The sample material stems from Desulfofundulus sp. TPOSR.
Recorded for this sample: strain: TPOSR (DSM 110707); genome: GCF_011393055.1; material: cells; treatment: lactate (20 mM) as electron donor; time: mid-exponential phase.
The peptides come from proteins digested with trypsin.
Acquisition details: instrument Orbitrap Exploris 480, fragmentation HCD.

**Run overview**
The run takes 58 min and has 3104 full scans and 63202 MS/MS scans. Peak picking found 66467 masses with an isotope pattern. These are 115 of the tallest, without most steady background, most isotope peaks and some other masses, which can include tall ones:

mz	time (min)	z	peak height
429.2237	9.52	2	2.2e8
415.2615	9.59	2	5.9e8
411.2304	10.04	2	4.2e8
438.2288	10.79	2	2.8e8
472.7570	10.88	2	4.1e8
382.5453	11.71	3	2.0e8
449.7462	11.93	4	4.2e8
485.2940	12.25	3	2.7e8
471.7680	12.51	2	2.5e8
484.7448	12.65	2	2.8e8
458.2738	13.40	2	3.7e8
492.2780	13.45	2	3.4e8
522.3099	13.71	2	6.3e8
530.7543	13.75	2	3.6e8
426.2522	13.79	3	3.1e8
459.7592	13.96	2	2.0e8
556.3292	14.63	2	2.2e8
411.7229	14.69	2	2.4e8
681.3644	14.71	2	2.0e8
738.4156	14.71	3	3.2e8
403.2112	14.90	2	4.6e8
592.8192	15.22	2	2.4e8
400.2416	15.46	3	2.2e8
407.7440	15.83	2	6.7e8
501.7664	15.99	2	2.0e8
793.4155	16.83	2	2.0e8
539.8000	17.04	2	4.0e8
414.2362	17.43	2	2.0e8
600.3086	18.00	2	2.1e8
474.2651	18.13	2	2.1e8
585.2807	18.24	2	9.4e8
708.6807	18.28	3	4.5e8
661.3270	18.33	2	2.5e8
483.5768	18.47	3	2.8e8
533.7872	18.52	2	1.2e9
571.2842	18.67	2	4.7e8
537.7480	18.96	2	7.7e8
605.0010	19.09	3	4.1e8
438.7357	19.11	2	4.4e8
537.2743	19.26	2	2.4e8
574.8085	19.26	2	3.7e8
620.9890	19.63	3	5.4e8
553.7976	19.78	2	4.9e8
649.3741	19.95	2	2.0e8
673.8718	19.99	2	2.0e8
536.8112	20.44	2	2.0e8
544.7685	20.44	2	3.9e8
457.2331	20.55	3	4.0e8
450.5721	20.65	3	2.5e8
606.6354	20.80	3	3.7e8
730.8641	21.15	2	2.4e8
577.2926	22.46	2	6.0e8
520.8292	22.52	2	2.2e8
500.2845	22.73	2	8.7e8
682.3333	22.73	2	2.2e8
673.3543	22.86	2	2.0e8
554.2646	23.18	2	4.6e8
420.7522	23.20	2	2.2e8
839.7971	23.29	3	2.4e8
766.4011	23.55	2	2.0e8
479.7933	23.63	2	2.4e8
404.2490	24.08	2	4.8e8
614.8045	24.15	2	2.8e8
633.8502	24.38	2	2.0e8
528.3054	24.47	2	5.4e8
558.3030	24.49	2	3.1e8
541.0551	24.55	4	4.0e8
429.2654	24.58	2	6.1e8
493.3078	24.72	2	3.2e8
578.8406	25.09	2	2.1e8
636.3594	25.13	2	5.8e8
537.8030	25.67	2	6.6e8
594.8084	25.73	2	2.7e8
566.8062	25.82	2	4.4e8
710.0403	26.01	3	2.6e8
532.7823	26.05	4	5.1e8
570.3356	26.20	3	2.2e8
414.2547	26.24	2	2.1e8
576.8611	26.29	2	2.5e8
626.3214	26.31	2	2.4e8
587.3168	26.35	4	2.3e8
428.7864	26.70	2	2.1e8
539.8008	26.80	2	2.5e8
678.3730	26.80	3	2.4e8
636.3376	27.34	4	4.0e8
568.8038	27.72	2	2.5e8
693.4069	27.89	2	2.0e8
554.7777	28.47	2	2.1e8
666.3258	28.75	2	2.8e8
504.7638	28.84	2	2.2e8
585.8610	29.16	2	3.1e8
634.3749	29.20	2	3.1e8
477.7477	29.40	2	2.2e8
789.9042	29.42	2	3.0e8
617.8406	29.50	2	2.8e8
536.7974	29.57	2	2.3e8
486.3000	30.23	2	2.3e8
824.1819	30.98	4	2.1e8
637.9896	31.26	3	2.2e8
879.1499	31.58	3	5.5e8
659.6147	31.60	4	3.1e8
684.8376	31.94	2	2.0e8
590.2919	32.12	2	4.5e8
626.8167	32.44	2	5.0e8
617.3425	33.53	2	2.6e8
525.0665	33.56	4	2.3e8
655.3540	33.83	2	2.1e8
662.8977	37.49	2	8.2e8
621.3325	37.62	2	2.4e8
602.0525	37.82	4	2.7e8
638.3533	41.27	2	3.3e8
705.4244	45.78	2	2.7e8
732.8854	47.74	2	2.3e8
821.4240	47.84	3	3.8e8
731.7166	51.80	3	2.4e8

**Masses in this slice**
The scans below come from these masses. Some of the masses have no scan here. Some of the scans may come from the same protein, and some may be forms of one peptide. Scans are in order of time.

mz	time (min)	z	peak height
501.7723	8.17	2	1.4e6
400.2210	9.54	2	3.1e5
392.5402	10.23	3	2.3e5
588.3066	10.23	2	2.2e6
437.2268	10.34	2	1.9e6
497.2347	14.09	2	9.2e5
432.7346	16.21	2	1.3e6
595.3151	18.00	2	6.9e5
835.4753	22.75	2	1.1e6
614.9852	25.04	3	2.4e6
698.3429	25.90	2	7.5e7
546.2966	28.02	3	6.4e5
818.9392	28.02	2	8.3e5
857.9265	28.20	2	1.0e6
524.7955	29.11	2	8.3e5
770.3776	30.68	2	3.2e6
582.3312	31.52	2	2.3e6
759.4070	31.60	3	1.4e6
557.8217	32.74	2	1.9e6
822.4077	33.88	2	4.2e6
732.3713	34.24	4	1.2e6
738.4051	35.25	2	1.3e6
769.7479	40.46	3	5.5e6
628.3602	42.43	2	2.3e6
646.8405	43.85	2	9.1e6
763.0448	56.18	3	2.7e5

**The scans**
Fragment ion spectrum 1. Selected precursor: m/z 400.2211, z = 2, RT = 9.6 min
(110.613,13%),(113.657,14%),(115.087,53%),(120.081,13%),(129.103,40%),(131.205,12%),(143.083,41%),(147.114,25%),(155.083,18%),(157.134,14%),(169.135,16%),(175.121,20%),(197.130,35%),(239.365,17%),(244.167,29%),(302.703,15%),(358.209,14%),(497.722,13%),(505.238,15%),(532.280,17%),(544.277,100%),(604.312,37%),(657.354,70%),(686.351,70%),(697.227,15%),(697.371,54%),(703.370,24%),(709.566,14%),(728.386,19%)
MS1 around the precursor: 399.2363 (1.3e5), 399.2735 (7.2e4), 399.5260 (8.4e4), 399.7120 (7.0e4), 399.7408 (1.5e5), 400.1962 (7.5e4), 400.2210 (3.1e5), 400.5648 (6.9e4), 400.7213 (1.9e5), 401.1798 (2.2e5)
Match: AALGENPK, 99%
Protein: Imidazolonepropionase (SAMN02745219_02645, A0A1M6JLM3, Desulfofundulus thermosubterraneus)
Peak assignments:
  115.087 a2
  129.103 y1-H2O
  143.083 b2
  147.114 y1
  244.167 y2
  358.209 y3
  544.277 y5
  657.354 y6

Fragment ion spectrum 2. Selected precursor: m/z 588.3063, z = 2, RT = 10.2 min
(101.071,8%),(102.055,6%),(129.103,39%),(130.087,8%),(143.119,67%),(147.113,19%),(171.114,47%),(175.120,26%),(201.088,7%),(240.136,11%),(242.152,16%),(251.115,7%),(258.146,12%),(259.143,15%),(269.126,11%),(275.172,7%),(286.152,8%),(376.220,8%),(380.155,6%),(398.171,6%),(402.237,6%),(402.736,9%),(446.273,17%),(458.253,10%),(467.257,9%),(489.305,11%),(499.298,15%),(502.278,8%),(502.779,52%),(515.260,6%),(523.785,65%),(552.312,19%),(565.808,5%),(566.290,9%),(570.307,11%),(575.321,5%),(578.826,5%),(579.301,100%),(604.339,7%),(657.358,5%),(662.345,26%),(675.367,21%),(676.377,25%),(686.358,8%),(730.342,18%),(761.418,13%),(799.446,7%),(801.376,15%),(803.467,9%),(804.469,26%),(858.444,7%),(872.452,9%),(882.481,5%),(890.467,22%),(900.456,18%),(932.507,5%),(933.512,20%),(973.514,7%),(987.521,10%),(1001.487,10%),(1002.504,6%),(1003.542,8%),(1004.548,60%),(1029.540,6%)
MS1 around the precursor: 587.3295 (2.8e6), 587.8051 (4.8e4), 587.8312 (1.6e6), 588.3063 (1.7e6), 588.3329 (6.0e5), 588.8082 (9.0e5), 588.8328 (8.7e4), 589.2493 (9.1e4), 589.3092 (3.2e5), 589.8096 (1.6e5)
Match: EREVSEAVTR, 99%
Protein: DNA mismatch repair protein MutL (mutL, A0A1M6BMI6, Desulfofundulus thermosubterraneus)
Peak assignments:
  102.055 a1
  175.120 y1
  259.143 y2-NH3
  269.126 b2-NH3
  286.152 b2
  398.171 b3-NH3
  446.273 y4
  523.785 y9++
  575.321 y5
  579.301 precursor-H2O++
  662.345 y6
  730.342 b6
  761.418 y7
  801.376 b7
  872.452 y8-H2O
  890.467 y8
  900.456 b8
  1001.487 b9
  1029.540 y9-NH3

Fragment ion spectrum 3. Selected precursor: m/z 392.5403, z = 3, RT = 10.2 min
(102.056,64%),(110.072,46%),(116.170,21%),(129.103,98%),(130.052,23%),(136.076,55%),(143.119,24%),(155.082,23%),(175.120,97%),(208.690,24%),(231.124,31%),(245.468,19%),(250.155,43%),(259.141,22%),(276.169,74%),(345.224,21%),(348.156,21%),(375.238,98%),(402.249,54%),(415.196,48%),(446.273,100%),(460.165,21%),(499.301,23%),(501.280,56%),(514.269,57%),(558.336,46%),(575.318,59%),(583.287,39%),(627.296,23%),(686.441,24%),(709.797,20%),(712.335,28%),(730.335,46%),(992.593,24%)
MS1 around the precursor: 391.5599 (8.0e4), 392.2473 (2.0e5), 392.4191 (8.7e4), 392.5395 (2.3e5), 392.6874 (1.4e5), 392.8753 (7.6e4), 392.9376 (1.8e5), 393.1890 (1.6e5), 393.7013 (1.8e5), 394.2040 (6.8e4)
The same neutral mass as scan 2, in a different charge state and at about the same time. Shared peaks include scan 2's b6, y1, y4 and y5.
Match: EREVSEAVTR, 99%
Protein: DNA mismatch repair protein MutL (mutL, A0A1M6BMI6, Desulfofundulus thermosubterraneus)
Peak assignments:
  102.056 a1
  175.120 y1
  259.141 y2-NH3
  276.169 y2
  375.238 y3
  415.196 b3
  446.273 y4
  514.269 b4
  575.318 y5
  583.287 b5-H2O
  712.335 b6-H2O
  730.335 b6

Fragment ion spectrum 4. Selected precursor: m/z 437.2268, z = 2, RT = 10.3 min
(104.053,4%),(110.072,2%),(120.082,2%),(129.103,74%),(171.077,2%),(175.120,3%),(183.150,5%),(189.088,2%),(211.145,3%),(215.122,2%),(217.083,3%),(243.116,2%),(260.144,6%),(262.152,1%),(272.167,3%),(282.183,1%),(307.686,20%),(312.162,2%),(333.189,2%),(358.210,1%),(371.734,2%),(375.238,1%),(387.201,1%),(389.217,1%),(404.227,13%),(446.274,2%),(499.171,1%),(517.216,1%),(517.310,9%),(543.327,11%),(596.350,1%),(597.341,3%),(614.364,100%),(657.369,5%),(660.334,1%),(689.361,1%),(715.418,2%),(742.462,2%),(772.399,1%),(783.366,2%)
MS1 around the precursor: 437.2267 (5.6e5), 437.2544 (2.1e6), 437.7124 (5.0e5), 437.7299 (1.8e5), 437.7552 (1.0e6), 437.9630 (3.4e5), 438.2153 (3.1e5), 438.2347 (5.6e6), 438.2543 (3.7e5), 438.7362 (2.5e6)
Match: TDNPAISR, 90%
Protein: Acetolactate synthase small subunit (SAMN02745219_01103, A0A1M6E5A2, Desulfofundulus thermosubterraneus)
Peak assignments:
  175.120 y1
  189.088 a2
  217.083 b2
  262.152 y2
  272.167 y5++
  358.210 y3-NH3
  375.238 y3
  446.274 y4
  543.327 y5
  657.369 y6
  772.399 y7

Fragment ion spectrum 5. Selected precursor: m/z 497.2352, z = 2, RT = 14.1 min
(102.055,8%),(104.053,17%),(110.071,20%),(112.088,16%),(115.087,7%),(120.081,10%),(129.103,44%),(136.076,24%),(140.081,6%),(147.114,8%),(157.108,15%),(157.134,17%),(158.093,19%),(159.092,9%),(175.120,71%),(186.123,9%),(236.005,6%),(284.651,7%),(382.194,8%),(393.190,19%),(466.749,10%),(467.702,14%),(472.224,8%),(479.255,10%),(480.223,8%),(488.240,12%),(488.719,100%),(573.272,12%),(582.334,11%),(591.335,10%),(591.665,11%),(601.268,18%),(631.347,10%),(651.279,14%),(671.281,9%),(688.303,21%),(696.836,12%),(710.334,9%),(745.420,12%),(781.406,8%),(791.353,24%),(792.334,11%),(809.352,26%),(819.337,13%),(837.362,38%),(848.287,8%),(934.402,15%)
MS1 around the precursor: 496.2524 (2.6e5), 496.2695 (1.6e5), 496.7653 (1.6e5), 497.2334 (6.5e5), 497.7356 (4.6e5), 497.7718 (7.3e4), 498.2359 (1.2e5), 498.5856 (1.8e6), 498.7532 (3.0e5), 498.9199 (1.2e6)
Match: RWEESMR, 99%
Protein: Malonyl CoA-acyl carrier protein transacylase (SAMN02745219_01235, A0A1M6EL53, Desulfofundulus thermosubterraneus)
Peak assignments:
  102.055 immonium E
  104.053 immonium M
  112.088 immonium R-NH3
  157.108 y1-H2O
  158.093 y1-NH3
  159.092 immonium W
  175.120 y1
  393.190 y3
  472.224 b3
  488.719 precursor-NH3++
  573.272 a4
  601.268 b4
  651.279 y5
  671.281 b5-NH3
  688.303 b5
  791.353 a6
  819.337 b6
  837.362 y6

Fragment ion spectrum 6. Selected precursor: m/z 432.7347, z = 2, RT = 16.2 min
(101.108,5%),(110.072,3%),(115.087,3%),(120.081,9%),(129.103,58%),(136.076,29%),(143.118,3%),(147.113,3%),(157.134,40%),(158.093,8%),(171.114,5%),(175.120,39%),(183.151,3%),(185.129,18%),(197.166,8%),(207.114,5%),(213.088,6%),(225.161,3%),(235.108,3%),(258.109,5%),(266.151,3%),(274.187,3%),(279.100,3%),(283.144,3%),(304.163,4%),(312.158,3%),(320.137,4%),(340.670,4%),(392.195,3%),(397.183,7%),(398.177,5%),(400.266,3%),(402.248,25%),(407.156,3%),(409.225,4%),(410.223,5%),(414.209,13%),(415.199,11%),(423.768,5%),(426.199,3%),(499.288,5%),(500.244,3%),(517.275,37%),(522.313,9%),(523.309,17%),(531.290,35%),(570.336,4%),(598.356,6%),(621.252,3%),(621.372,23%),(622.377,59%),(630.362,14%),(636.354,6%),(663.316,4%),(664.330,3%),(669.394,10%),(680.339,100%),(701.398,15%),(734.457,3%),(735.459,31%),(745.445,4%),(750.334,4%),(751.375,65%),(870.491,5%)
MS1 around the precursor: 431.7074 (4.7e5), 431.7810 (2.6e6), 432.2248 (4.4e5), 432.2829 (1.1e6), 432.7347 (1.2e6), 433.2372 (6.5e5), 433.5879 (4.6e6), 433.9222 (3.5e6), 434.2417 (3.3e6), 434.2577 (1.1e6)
Match: LAYDQVR, 95%
Protein: NADPH-dependent glutamate synthase beta chain (SAMN02745219_00142, A0A1M6AGP7, Desulfofundulus thermosubterraneus)
Peak assignments:
  136.076 immonium Y
  157.134 a2
  158.093 y1-NH3
  175.120 y1
  185.129 b2
  207.114 internal AY-CO
  235.108 internal AY
  274.187 y2
  279.100 internal YD
  340.670 y5++
  402.248 y3
  407.156 internal YDQ
  500.244 y4-NH3
  517.275 y4
  663.316 y5-NH3
  680.339 y5
  751.375 y6
Likely co-fragmented peptide: LKDAAVAVVQER (3+), giving y2 304.163, b5 499.288, y4 531.290, b6 598.356, y5 630.362, b7 669.394, y6 701.398

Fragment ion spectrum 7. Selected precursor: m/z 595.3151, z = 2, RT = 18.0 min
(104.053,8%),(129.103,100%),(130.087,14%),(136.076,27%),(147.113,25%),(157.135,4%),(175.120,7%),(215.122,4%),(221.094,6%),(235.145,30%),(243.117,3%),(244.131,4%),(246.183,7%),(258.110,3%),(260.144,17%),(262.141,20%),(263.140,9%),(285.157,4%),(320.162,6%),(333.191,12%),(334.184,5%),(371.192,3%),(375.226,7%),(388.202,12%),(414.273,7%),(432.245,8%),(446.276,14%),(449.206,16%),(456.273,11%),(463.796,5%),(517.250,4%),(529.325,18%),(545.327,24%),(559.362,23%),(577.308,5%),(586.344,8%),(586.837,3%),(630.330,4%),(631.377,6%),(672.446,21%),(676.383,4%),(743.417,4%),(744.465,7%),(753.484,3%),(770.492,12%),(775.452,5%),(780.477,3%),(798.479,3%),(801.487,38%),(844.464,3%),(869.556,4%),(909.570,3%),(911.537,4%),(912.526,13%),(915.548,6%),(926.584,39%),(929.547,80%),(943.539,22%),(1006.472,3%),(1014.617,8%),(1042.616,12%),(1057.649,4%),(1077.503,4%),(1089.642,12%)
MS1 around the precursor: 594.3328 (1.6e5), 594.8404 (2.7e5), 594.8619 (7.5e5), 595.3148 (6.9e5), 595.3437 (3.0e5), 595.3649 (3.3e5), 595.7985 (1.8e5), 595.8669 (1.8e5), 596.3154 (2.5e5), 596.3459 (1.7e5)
Match: unknown
Part of the spectrum fits: VYGVTRVPAVK (2+), giving y1 147.113, y2 246.183, b2 263.140, b3 320.162, y4 414.273, y7 770.492, y8 869.556, y9 926.584, b9 943.539, y10 1089.642

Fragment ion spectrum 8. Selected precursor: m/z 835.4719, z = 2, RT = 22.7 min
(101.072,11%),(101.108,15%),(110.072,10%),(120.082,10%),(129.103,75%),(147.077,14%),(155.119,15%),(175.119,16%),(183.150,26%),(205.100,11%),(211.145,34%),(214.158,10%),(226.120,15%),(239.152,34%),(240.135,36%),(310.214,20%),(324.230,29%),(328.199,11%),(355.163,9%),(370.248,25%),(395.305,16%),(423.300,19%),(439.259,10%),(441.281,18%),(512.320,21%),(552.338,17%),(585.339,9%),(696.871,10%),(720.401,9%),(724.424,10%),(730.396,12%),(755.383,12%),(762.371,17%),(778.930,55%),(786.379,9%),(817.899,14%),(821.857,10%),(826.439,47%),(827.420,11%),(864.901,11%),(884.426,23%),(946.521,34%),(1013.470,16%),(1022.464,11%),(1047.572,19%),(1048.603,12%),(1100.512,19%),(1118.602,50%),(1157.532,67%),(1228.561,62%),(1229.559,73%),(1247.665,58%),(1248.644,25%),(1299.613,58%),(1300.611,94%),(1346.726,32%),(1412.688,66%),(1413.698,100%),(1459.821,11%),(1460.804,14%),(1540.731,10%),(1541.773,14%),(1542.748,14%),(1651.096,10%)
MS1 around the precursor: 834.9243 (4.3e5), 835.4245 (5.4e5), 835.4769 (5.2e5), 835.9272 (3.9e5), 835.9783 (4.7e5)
Match: LPLVEATAQEKETIK, 90%
Protein: 4-hydroxy-tetrahydrodipicolinate synthase (dapA, A0A1M6B6J5, Desulfofundulus thermosubterraneus)
Peak assignments:
  101.072 immonium Q
  101.108 immonium K
  129.103 y1-H2O
  183.150 a2
  211.145 b2
  310.214 internal PLV
  324.230 b3
  395.305 a4
  423.300 b4
  439.259 internal PLVE
  552.338 b5
  696.871 b13-H2O++
  724.424 b7
  730.396 y13++
  778.930 y14++
  946.521 y8
  1047.572 y9
  1118.602 y10
  1247.665 y11
  1346.726 y12
  1459.821 y13

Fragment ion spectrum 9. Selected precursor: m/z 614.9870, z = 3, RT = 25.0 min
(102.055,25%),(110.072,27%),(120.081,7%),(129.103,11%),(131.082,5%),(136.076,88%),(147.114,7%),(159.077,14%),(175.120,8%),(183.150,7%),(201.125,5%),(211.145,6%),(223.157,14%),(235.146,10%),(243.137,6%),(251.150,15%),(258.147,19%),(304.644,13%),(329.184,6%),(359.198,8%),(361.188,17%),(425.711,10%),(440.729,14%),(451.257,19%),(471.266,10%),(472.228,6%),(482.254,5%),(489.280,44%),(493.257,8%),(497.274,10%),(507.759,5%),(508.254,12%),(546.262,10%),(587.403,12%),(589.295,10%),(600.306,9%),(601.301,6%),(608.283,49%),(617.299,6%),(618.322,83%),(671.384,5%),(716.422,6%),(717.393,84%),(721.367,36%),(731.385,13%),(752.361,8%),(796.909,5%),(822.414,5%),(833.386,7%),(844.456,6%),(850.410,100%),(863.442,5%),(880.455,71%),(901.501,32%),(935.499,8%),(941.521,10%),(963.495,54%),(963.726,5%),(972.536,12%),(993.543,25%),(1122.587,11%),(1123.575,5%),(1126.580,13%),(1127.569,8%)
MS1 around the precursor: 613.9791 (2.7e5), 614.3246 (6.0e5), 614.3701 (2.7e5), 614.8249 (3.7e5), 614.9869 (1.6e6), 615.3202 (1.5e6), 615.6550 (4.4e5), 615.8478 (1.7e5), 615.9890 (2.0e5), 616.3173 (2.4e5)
Match: unassigned

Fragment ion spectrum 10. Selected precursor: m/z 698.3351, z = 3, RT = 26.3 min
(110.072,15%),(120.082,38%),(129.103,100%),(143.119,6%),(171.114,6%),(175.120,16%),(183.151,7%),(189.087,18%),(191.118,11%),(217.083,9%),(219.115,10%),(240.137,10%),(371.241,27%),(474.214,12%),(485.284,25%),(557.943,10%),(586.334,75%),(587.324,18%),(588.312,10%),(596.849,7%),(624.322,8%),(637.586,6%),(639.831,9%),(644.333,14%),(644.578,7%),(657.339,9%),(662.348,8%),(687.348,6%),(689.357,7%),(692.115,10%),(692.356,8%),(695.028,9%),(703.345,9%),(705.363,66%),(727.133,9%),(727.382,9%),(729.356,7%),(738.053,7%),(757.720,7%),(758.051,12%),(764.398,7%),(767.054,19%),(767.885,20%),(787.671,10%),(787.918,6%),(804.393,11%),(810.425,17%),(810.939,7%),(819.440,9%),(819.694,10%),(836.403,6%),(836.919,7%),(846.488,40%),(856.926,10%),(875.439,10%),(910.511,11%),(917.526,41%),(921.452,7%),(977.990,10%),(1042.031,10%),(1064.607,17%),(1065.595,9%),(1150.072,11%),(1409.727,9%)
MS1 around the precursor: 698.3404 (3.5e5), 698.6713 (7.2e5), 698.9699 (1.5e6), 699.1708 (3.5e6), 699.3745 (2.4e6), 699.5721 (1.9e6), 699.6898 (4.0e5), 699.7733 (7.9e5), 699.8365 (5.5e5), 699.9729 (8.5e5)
Match: none found

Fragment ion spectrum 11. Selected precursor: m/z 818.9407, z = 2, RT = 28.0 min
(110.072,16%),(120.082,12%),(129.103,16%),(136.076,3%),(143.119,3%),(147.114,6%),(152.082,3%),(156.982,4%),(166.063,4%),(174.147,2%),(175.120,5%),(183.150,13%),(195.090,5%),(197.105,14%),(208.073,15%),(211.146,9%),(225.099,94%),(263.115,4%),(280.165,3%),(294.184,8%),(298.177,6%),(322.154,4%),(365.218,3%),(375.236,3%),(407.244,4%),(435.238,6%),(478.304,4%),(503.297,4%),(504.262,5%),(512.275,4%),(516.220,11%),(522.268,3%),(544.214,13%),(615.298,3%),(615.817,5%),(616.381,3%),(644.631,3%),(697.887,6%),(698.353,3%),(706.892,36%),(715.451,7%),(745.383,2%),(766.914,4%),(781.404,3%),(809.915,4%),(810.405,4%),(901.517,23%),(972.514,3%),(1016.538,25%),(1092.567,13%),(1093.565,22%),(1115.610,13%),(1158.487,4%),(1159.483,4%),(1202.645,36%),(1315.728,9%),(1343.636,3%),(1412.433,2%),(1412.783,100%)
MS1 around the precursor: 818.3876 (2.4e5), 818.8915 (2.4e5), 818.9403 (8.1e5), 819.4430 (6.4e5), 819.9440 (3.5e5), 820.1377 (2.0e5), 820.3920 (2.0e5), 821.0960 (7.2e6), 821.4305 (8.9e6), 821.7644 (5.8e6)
Match: SHPLSVDGEVLQSIR, 99%
Protein: UPF0042 nucleotide-binding protein (SAMN02745219_00585, A0A1M6C3S6, Desulfofundulus thermosubterraneus)
Peak assignments:
  110.072 immonium H
  175.120 y1
  183.150 internal PL-CO
  197.105 a2
  211.146 internal PL
  225.099 b2
  280.165 internal PLS-H2O
  298.177 internal PLS
  322.154 b3
  375.236 y3
  407.244 a4
  435.238 b4
  503.297 y4
  504.262 b5-H2O
  512.275 internal PLSVD
  522.268 b5
  616.381 y5
  697.887 y13-H2O++
  706.892 y13++
  715.451 y6
  766.914 y14-NH3++
  901.517 y8
  1016.538 y9
  1115.610 y10
  1202.645 y11
  1315.728 y12
  1412.783 y13

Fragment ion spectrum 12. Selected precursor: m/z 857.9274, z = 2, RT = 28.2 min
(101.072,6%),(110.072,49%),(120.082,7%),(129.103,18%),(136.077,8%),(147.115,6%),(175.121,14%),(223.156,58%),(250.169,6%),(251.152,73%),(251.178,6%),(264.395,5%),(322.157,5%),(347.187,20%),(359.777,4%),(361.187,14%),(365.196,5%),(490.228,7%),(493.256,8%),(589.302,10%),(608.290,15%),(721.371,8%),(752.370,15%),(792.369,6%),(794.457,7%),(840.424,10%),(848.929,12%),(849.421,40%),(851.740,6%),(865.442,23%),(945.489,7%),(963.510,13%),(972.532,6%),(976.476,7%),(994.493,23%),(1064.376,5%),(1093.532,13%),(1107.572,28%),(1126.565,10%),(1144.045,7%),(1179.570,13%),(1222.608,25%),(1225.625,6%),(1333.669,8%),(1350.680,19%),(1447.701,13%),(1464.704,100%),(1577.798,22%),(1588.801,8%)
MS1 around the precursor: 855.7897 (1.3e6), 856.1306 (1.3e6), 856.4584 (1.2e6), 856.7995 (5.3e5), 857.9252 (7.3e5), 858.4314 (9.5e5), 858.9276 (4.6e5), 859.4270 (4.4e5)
Match: unknown

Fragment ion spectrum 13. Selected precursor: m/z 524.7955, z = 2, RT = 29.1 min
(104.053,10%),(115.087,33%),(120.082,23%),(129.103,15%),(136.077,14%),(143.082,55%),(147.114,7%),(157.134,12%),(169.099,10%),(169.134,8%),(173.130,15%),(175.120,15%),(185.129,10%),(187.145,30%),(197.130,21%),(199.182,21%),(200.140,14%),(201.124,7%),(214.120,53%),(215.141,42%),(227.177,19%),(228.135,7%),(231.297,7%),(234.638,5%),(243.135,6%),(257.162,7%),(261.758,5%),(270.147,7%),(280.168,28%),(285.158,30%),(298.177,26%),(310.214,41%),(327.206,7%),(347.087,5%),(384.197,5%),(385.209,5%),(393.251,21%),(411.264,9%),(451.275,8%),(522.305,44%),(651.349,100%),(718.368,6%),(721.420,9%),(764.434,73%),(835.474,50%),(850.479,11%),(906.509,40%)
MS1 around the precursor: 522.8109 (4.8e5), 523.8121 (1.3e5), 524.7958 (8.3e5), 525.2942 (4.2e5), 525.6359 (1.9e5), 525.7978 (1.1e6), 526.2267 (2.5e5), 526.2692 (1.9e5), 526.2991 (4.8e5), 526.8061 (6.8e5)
Match: no reliable match

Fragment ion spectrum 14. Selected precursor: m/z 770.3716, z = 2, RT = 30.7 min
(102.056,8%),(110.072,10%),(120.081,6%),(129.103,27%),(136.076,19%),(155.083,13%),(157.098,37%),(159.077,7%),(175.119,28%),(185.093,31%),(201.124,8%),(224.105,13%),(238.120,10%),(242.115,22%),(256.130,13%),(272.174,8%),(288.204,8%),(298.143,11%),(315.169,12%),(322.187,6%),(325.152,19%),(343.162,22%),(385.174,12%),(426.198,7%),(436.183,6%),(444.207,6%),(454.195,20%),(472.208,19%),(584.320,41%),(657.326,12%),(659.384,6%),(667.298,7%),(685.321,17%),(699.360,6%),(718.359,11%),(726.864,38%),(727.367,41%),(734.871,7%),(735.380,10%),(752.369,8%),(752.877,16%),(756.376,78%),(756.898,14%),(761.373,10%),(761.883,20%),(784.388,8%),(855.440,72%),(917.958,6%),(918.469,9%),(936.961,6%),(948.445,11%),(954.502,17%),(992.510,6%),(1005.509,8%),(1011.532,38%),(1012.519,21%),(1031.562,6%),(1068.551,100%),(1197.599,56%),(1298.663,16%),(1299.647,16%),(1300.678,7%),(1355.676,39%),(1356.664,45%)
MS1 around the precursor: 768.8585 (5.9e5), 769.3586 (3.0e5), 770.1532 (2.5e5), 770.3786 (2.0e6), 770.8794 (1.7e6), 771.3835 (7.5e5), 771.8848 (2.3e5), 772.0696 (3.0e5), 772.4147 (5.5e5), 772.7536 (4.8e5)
Match: SPGTEGGVVGDYVFR, 90%
Protein: DNA mismatch repair protein MutL (mutL, A0A1M6BMI6, Desulfofundulus thermosubterraneus)
Peak assignments:
  102.056 immonium E
  120.081 immonium F
  136.076 immonium Y
  155.083 internal PG
  157.098 a2
  159.077 internal GT
  175.119 y1
  185.093 b2
  224.105 b3-H2O
  238.120 internal PGT-H2O
  242.115 b3
  256.130 internal PGT
  315.169 a4
  322.187 y2
  325.152 b4-H2O
  343.162 b4
  385.174 internal PGTE
  454.195 b5-H2O
  472.208 b5
  584.320 y4
  657.326 a8
  667.298 b8-H2O
  685.321 b8
  699.360 y5
  718.359 y14-NH3++
  726.864 y14++
  727.367 y14++ iso1
  756.376 y6
  761.373 precursor-H2O++
  784.388 b9
  855.440 y7
  954.502 y8
  1011.532 y9
  1068.551 y10
  1197.599 y11
  1298.663 y12
  1355.676 y13

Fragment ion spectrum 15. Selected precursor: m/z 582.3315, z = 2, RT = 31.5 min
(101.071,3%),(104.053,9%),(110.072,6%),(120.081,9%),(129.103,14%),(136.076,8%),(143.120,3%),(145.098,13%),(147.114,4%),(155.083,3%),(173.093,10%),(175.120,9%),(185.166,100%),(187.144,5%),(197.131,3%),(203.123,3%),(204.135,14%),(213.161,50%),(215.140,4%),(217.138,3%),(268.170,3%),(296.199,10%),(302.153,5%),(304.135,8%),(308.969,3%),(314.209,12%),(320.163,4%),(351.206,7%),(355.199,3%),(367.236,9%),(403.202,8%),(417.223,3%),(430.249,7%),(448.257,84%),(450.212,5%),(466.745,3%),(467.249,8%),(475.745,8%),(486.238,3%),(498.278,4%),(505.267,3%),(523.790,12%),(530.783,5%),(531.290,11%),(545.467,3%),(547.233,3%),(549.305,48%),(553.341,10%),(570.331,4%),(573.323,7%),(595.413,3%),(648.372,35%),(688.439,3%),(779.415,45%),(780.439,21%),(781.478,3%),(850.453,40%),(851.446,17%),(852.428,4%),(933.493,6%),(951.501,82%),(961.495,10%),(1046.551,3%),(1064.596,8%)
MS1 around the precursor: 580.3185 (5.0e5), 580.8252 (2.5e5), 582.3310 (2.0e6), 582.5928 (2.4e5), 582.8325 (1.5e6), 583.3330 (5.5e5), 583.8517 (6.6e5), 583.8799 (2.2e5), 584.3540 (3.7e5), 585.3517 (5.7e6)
Match: VLTAMVTPFGK, 99%
Protein: 4-hydroxy-tetrahydrodipicolinate synthase (dapA, A0A1M6B6J5, Desulfofundulus thermosubterraneus)
Peak assignments:
  104.053 immonium M
  120.081 immonium F
  129.103 y1-H2O
  145.098 internal TA-CO
  147.114 y1
  155.083 internal TA-H2O
  173.093 internal TA
  185.166 a2
  187.144 internal LT-CO
  197.131 internal LT-H2O
  204.135 y2
  213.161 b2
  215.140 internal LT
  296.199 b3-H2O
  302.153 internal AMV
  304.135 internal TAM
  314.209 b3
  351.206 y3
  367.236 b4-H2O
  403.202 internal TAMV
  430.249 y4-H2O
  448.257 y4
  467.249 y9-H2O++
  498.278 b5-H2O
  523.790 y10-H2O++
  531.290 y5-H2O
  549.305 y5
  573.323 precursor-H2O++
  648.372 y6
  779.415 y7
  850.453 y8
  933.493 y9-H2O
  951.501 y9
  1064.596 y10

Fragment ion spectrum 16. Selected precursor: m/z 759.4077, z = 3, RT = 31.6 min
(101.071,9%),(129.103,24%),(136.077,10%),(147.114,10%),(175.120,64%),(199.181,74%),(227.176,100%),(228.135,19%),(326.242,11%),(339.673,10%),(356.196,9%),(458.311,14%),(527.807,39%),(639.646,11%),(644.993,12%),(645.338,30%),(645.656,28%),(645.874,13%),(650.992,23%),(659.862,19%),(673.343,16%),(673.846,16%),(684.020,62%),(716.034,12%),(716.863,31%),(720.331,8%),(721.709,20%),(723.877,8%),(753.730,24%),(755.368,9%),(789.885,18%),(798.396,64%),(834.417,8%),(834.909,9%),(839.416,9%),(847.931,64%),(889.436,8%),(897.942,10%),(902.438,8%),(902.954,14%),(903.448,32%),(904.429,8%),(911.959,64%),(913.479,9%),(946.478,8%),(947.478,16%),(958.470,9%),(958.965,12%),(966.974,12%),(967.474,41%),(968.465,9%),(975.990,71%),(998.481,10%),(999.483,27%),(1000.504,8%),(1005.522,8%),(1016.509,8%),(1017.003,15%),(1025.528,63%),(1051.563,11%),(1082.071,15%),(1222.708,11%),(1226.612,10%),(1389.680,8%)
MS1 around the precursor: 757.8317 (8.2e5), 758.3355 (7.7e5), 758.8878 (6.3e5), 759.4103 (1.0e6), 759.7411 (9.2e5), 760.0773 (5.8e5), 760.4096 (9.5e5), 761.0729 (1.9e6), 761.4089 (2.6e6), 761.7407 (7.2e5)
Match: LLVQQVYSPVRWEESMRR, 99%
Protein: Malonyl CoA-acyl carrier protein transacylase (SAMN02745219_01235, A0A1M6EL53, Desulfofundulus thermosubterraneus)
Peak assignments:
  101.071 immonium Q
  136.077 immonium Y
  175.120 y1
  199.181 a2
  227.176 b2
  228.135 internal VQ
  326.242 b3
  339.673 y5++
  356.196 internal VQQ
  650.992 y15+++
  673.343 y10++
  673.846 y10++ iso1
  684.020 y16+++
  716.863 y11++
  721.709 y17+++
  753.730 precursor-NH3+++
  789.885 y12-NH3++
  798.396 y12++
  839.416 y13-NH3++
  847.931 y13++
  902.954 y14-H2O++
  903.448 y14-NH3++
  911.959 y14++
  967.474 y15-NH3++
  975.990 y15++
  1016.509 y16-H2O++
  1017.003 y16-NH3++
  1025.528 y16++
  1082.071 y17++

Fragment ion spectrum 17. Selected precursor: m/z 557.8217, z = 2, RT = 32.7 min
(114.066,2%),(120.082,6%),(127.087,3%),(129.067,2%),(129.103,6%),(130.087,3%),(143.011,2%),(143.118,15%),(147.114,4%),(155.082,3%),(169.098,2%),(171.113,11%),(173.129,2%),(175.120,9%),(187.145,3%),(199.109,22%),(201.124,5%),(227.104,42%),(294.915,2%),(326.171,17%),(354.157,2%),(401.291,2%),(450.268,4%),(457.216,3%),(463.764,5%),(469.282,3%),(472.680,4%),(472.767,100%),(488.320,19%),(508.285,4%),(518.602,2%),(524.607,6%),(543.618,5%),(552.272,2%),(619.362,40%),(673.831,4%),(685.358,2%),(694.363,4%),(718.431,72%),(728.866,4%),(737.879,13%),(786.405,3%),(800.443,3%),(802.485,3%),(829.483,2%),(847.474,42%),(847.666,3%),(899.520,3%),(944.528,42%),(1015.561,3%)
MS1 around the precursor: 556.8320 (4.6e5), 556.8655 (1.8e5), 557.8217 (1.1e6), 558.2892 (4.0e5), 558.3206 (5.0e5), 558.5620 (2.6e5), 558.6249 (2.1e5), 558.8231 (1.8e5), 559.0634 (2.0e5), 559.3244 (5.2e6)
Match: VAPEVMSILR, 99%
Protein: NADPH-dependent glutamate synthase beta chain (SAMN02745219_00142, A0A1M6AGP7, Desulfofundulus thermosubterraneus)
Peak assignments:
  143.118 a2
  169.098 internal AP
  171.113 b2
  173.129 internal SI-CO
  175.120 y1
  199.109 internal PE-CO
  201.124 internal SI
  227.104 internal PE
  326.171 internal PEV
  401.291 y3
  457.216 internal PEVM
  463.764 y8-H2O++
  472.767 y8++
  488.320 y4
  508.285 y9++
  619.362 y5
  718.431 y6
  847.474 y7
  944.528 y8
  1015.561 y9

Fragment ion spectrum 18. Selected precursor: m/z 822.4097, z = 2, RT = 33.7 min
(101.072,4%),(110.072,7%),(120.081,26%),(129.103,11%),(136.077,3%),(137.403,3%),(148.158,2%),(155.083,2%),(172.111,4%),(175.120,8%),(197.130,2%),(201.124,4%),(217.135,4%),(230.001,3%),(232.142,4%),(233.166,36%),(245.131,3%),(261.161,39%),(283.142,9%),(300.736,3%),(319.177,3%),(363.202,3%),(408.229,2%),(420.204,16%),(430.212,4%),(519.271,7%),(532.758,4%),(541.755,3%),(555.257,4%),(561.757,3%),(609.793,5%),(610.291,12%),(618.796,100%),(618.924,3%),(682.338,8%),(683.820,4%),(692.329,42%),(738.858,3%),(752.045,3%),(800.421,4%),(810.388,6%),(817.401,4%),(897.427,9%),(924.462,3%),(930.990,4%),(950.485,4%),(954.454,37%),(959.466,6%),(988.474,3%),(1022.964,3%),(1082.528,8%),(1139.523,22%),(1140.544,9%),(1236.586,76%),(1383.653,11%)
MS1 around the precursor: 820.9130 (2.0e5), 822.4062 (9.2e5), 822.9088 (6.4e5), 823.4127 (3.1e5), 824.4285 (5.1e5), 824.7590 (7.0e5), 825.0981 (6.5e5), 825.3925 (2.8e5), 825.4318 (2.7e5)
Match: FIFPGQGSQYVGMGR, 99%
Protein: Malonyl CoA-acyl carrier protein transacylase (SAMN02745219_01235, A0A1M6EL53, Desulfofundulus thermosubterraneus)
Peak assignments:
  101.072 immonium Q
  120.081 immonium F
  136.077 immonium Y
  155.083 internal PG
  175.120 y1
  217.135 internal FP-CO
  232.142 y2
  233.166 a2
  245.131 internal FP
  261.161 b2
  283.142 internal PGQ
  408.229 b3
  420.204 y4
  430.212 internal FPGQ
  519.271 y5
  532.758 y10-H2O++
  541.755 y10++
  555.257 internal PGQGSQ
  561.757 y11-NH3++
  609.793 y12-H2O++
  610.291 y12-NH3++
  618.796 y12++
  682.338 y6
  683.820 y13-NH3++
  692.329 y13++
  810.388 y7
  817.401 b8-NH3
  897.427 y8
  954.454 y9
  1139.523 y11
  1236.586 y12
  1383.653 y13

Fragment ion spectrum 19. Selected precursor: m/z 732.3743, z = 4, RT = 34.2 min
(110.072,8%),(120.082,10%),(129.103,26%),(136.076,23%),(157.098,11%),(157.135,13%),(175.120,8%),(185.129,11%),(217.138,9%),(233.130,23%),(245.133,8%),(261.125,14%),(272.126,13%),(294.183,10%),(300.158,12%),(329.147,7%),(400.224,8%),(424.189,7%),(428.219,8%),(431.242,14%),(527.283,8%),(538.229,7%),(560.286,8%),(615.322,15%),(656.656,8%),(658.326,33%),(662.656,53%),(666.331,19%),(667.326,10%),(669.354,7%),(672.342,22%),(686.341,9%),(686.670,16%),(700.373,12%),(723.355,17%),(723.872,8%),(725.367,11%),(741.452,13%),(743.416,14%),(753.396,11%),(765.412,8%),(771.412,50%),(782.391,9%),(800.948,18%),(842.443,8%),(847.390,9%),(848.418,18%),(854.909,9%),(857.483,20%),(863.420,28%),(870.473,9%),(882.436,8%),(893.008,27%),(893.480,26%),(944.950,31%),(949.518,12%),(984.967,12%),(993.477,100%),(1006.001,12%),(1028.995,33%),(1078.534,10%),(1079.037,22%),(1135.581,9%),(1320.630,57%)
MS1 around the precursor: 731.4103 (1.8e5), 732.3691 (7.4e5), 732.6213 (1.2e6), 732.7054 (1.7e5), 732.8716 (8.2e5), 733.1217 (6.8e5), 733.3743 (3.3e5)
Match: VGVDGVMLVAPYYNKPSQDGLYEHFK, 90%
Protein: 4-hydroxy-tetrahydrodipicolinate synthase (dapA, A0A1M6B6J5, Desulfofundulus thermosubterraneus)
Peak assignments:
  110.072 immonium H
  120.082 immonium F
  129.103 a2
  136.076 immonium Y
  157.098 b2
  217.138 internal ML-CO
  233.130 internal PY-CO
  245.133 internal ML
  261.125 internal PY
  272.126 internal GVD
  294.183 y2
  329.147 internal GVDG
  400.224 a5
  424.189 internal PYY
  428.219 b5
  431.242 y3
  527.283 b6
  538.229 internal PYYN
  560.286 y4
  658.326 b7
  662.656 y16+++
  666.331 internal PYYNK
  686.341 y17+++
  686.670 y17+++ iso1
  723.355 y5
  743.416 a8
  753.396 b8-H2O
  771.412 b8
  854.909 y14-NH3++
  863.420 y14++
  870.473 b9
  944.950 y15++
  984.967 y16-NH3++
  993.477 y16++
  1028.995 y17++
  1078.534 y18++
  1079.037 y18++ iso1
  1320.630 y11

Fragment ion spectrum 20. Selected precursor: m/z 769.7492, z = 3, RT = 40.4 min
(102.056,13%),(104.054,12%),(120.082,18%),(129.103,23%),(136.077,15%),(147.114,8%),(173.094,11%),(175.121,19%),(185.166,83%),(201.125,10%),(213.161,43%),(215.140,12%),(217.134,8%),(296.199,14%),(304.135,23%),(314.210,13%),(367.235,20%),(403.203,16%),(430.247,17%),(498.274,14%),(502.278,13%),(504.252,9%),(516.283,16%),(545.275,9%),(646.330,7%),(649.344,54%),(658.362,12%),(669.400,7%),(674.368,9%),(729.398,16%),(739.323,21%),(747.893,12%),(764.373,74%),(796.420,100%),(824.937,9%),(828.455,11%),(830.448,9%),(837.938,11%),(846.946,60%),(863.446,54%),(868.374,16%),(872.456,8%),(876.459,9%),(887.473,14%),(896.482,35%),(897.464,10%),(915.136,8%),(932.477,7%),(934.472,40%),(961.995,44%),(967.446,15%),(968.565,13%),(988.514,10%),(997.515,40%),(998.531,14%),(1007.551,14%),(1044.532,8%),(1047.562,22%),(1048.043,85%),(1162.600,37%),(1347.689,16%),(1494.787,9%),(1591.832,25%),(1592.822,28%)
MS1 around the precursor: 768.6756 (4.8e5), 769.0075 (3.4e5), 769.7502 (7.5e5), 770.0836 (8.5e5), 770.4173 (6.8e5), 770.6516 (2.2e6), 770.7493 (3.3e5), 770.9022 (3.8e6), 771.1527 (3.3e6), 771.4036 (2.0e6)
Against scan 15, the neutral mass is about 1143.58 Da heavier. Shared peaks include that scan's b2 and b3. Moved by the same mass: scan 15's y2 to 1347.689 (y12 here), y3 to 1494.787 (y13 here), y4 to 1591.832 (y14 here).
Match: VLTAMVTPFGKDLAVDFQQAR, 99%
Protein: 4-hydroxy-tetrahydrodipicolinate synthase (dapA, A0A1M6B6J5, Desulfofundulus thermosubterraneus)
Peak assignments:
  104.054 immonium M
  120.082 immonium F
  173.094 internal TA
  175.121 y1
  185.166 a2
  201.125 internal VT
  213.161 b2
  215.140 internal LT
  296.199 b3-H2O
  304.135 internal TAM
  314.210 b3
  367.235 b4-H2O
  403.203 internal TAMV
  430.247 internal PFGK
  498.274 b5-H2O
  502.278 y4
  516.283 b5
  545.275 internal PFGKD
  649.344 y5
  658.362 internal PFGKDL
  674.368 y12++
  747.893 y13++
  764.373 y6
  796.420 y14++
  837.938 y15-H2O++
  846.946 y15++
  863.446 y7
  887.473 y16-H2O++
  896.482 y16++
  934.472 y8
  961.995 y17++
  988.514 y18-H2O++
  997.515 y18++
  1047.562 y9
  1048.043 y19++
  1162.600 y10
  1347.689 y12
  1494.787 y13
  1591.832 y14
  1592.822 y14 iso1

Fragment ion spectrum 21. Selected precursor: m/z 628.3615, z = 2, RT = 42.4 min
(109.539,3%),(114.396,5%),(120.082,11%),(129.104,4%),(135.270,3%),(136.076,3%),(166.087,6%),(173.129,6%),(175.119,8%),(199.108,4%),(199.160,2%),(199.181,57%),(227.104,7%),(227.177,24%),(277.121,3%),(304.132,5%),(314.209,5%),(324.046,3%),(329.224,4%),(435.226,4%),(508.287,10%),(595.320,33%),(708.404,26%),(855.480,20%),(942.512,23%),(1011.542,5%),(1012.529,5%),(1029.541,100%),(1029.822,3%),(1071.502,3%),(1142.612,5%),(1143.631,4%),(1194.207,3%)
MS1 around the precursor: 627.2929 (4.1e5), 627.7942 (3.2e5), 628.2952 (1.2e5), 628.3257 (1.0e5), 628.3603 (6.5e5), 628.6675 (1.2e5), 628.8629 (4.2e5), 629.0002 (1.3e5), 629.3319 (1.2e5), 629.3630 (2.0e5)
Match: LLSSFLSGYLR, 99%
Protein: Flagellar motor switch protein FliM (SAMN02745219_01558, A0A1M6FUS6, Desulfofundulus thermosubterraneus)
Peak assignments:
  120.082 immonium F
  136.076 immonium Y
  175.119 y1
  199.181 a2
  227.177 b2
  314.209 b3
  435.226 internal LSSF
  508.287 y4
  595.320 y5
  708.404 y6
  855.480 y7
  942.512 y8
  1011.542 y9-H2O
  1029.541 y9
  1142.612 y10

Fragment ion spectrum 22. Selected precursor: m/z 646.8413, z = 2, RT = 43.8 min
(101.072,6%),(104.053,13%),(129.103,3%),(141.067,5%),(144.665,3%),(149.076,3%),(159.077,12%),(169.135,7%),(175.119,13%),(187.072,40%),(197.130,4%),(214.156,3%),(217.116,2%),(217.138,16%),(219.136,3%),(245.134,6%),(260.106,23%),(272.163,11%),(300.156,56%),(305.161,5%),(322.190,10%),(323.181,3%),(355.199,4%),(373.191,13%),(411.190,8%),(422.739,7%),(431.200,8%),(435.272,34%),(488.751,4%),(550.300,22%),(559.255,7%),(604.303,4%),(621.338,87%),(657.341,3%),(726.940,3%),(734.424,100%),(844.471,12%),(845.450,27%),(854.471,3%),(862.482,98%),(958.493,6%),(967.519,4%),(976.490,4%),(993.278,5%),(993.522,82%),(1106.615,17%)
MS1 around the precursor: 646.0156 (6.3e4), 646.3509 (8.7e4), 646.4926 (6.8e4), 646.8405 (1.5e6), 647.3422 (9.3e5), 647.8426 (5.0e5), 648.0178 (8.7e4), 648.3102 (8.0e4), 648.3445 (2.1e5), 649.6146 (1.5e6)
Match: GEIMQIADIFR, 99%
Protein: Acetolactate synthase small subunit (SAMN02745219_01103, A0A1M6E5A2, Desulfofundulus thermosubterraneus)
Peak assignments:
  101.072 immonium Q
  104.053 immonium M
  159.077 a2
  175.119 y1
  187.072 b2
  217.138 internal IM-CO
  245.134 internal IM
  260.106 internal MQ
  272.163 a3
  300.156 b3
  305.161 y2-NH3
  322.190 y2
  373.191 internal IMQ
  422.739 y7-H2O++
  431.200 b4
  435.272 y3
  488.751 y8-NH3++
  550.300 y4
  559.255 b5
  604.303 y5-NH3
  621.338 y5
  734.424 y6
  844.471 y7-H2O
  845.450 y7-NH3
  862.482 y7
  976.490 y8-NH3
  993.522 y8
  1106.615 y9

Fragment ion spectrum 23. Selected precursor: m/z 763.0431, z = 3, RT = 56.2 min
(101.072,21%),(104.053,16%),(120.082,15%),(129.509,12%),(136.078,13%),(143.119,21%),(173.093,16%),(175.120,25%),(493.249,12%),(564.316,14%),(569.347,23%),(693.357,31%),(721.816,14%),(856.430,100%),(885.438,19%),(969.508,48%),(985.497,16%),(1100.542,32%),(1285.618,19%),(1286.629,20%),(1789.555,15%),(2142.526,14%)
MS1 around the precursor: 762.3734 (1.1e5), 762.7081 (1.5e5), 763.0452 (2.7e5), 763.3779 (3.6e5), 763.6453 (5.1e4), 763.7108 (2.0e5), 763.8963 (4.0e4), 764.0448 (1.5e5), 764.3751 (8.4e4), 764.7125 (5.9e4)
Match: TAVNVEMASVGQMIYEEFIR, 90%
Protein: Flagellar motor switch protein FliM (SAMN02745219_01558, A0A1M6FUS6, Desulfofundulus thermosubterraneus)
Peak assignments:
  101.072 immonium Q
  104.053 immonium M
  120.082 immonium F
  136.078 immonium Y
  173.093 b2
  175.120 y1
  564.316 y4
  693.357 y5
  856.430 y6
  969.508 y7
  1100.542 y8
  1285.618 y10
  1286.629 y10 iso1

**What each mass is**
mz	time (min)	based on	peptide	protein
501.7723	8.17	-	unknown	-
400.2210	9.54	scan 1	AALGENPK	Imidazolonepropionase (A0A1M6JLM3)
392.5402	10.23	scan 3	EREVSEAVTR	mutL
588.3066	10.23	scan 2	EREVSEAVTR	mutL
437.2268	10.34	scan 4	TDNPAISR	Acetolactate synthase small subunit (A0A1M6E5A2)
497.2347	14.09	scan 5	RWEESMR	Malonyl CoA-acyl carrier protein transacylase (A0A1M6EL53)
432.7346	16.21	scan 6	LAYDQVR	NADPH-dependent glutamate synthase beta chain (A0A1M6AGP7)
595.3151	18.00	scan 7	unknown	-
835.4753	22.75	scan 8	LPLVEATAQEKETIK	dapA
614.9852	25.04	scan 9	unknown	-
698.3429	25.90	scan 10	unknown	-
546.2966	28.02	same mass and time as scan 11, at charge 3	SHPLSVDGEVLQSIR	UPF0042 nucleotide-binding protein (A0A1M6C3S6)
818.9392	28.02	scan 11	SHPLSVDGEVLQSIR	UPF0042 nucleotide-binding protein (A0A1M6C3S6)
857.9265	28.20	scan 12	unknown	-
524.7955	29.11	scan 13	unknown	-
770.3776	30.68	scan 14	SPGTEGGVVGDYVFR	mutL
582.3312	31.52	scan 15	VLTAMVTPFGK	dapA
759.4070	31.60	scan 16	LLVQQVYSPVRWEESMRR	Malonyl CoA-acyl carrier protein transacylase (A0A1M6EL53)
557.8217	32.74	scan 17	VAPEVMSILR	NADPH-dependent glutamate synthase beta chain (A0A1M6AGP7)
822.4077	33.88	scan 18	FIFPGQGSQYVGMGR	Malonyl CoA-acyl carrier protein transacylase (A0A1M6EL53)
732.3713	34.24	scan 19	VGVDGVMLVAPYYNKPSQDGLYEHFK	dapA
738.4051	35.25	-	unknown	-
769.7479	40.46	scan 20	VLTAMVTPFGKDLAVDFQQAR	dapA
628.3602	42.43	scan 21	LLSSFLSGYLR	Flagellar motor switch protein FliM (A0A1M6FUS6)
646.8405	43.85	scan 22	GEIMQIADIFR	Acetolactate synthase small subunit (A0A1M6E5A2)
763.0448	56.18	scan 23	TAVNVEMASVGQMIYEEFIR	Flagellar motor switch protein FliM (A0A1M6FUS6)

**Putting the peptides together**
- Scans 2, 3 and 14: 2 peptides of DNA mismatch repair protein MutL (mutL, A0A1M6BMI6, Desulfofundulus thermosubterraneus). These scans cover residues 163-177 and 312-321 of its 591 residues.
- Scans 4 and 22: 2 peptides of Acetolactate synthase small subunit (SAMN02745219_01103, A0A1M6E5A2, Desulfofundulus thermosubterraneus). These scans cover residues 38-45 and 99-109 of its 172 residues.
- Scans 5, 16 and 18: 3 peptides of Malonyl CoA-acyl carrier protein transacylase (SAMN02745219_01235, A0A1M6EL53, Desulfofundulus thermosubterraneus). These scans cover residues 5-19 and 244-261 of its 312 residues.
- Scans 6 and 17: 2 peptides of NADPH-dependent glutamate synthase beta chain (SAMN02745219_00142, A0A1M6AGP7, Desulfofundulus thermosubterraneus). These scans cover residues 74-83 and 179-185 of its 928 residues.
- Scans 8, 15, 19 and 20: 4 peptides of 4-hydroxy-tetrahydrodipicolinate synthase (dapA, A0A1M6B6J5, Desulfofundulus thermosubterraneus). These scans cover residues 8-28, 98-123 and 271-285 of its 294 residues.
- Scans 21 and 23: 2 peptides of Flagellar motor switch protein FliM (SAMN02745219_01558, A0A1M6FUS6, Desulfofundulus thermosubterraneus). These scans cover residues 64-94 of its 331 residues.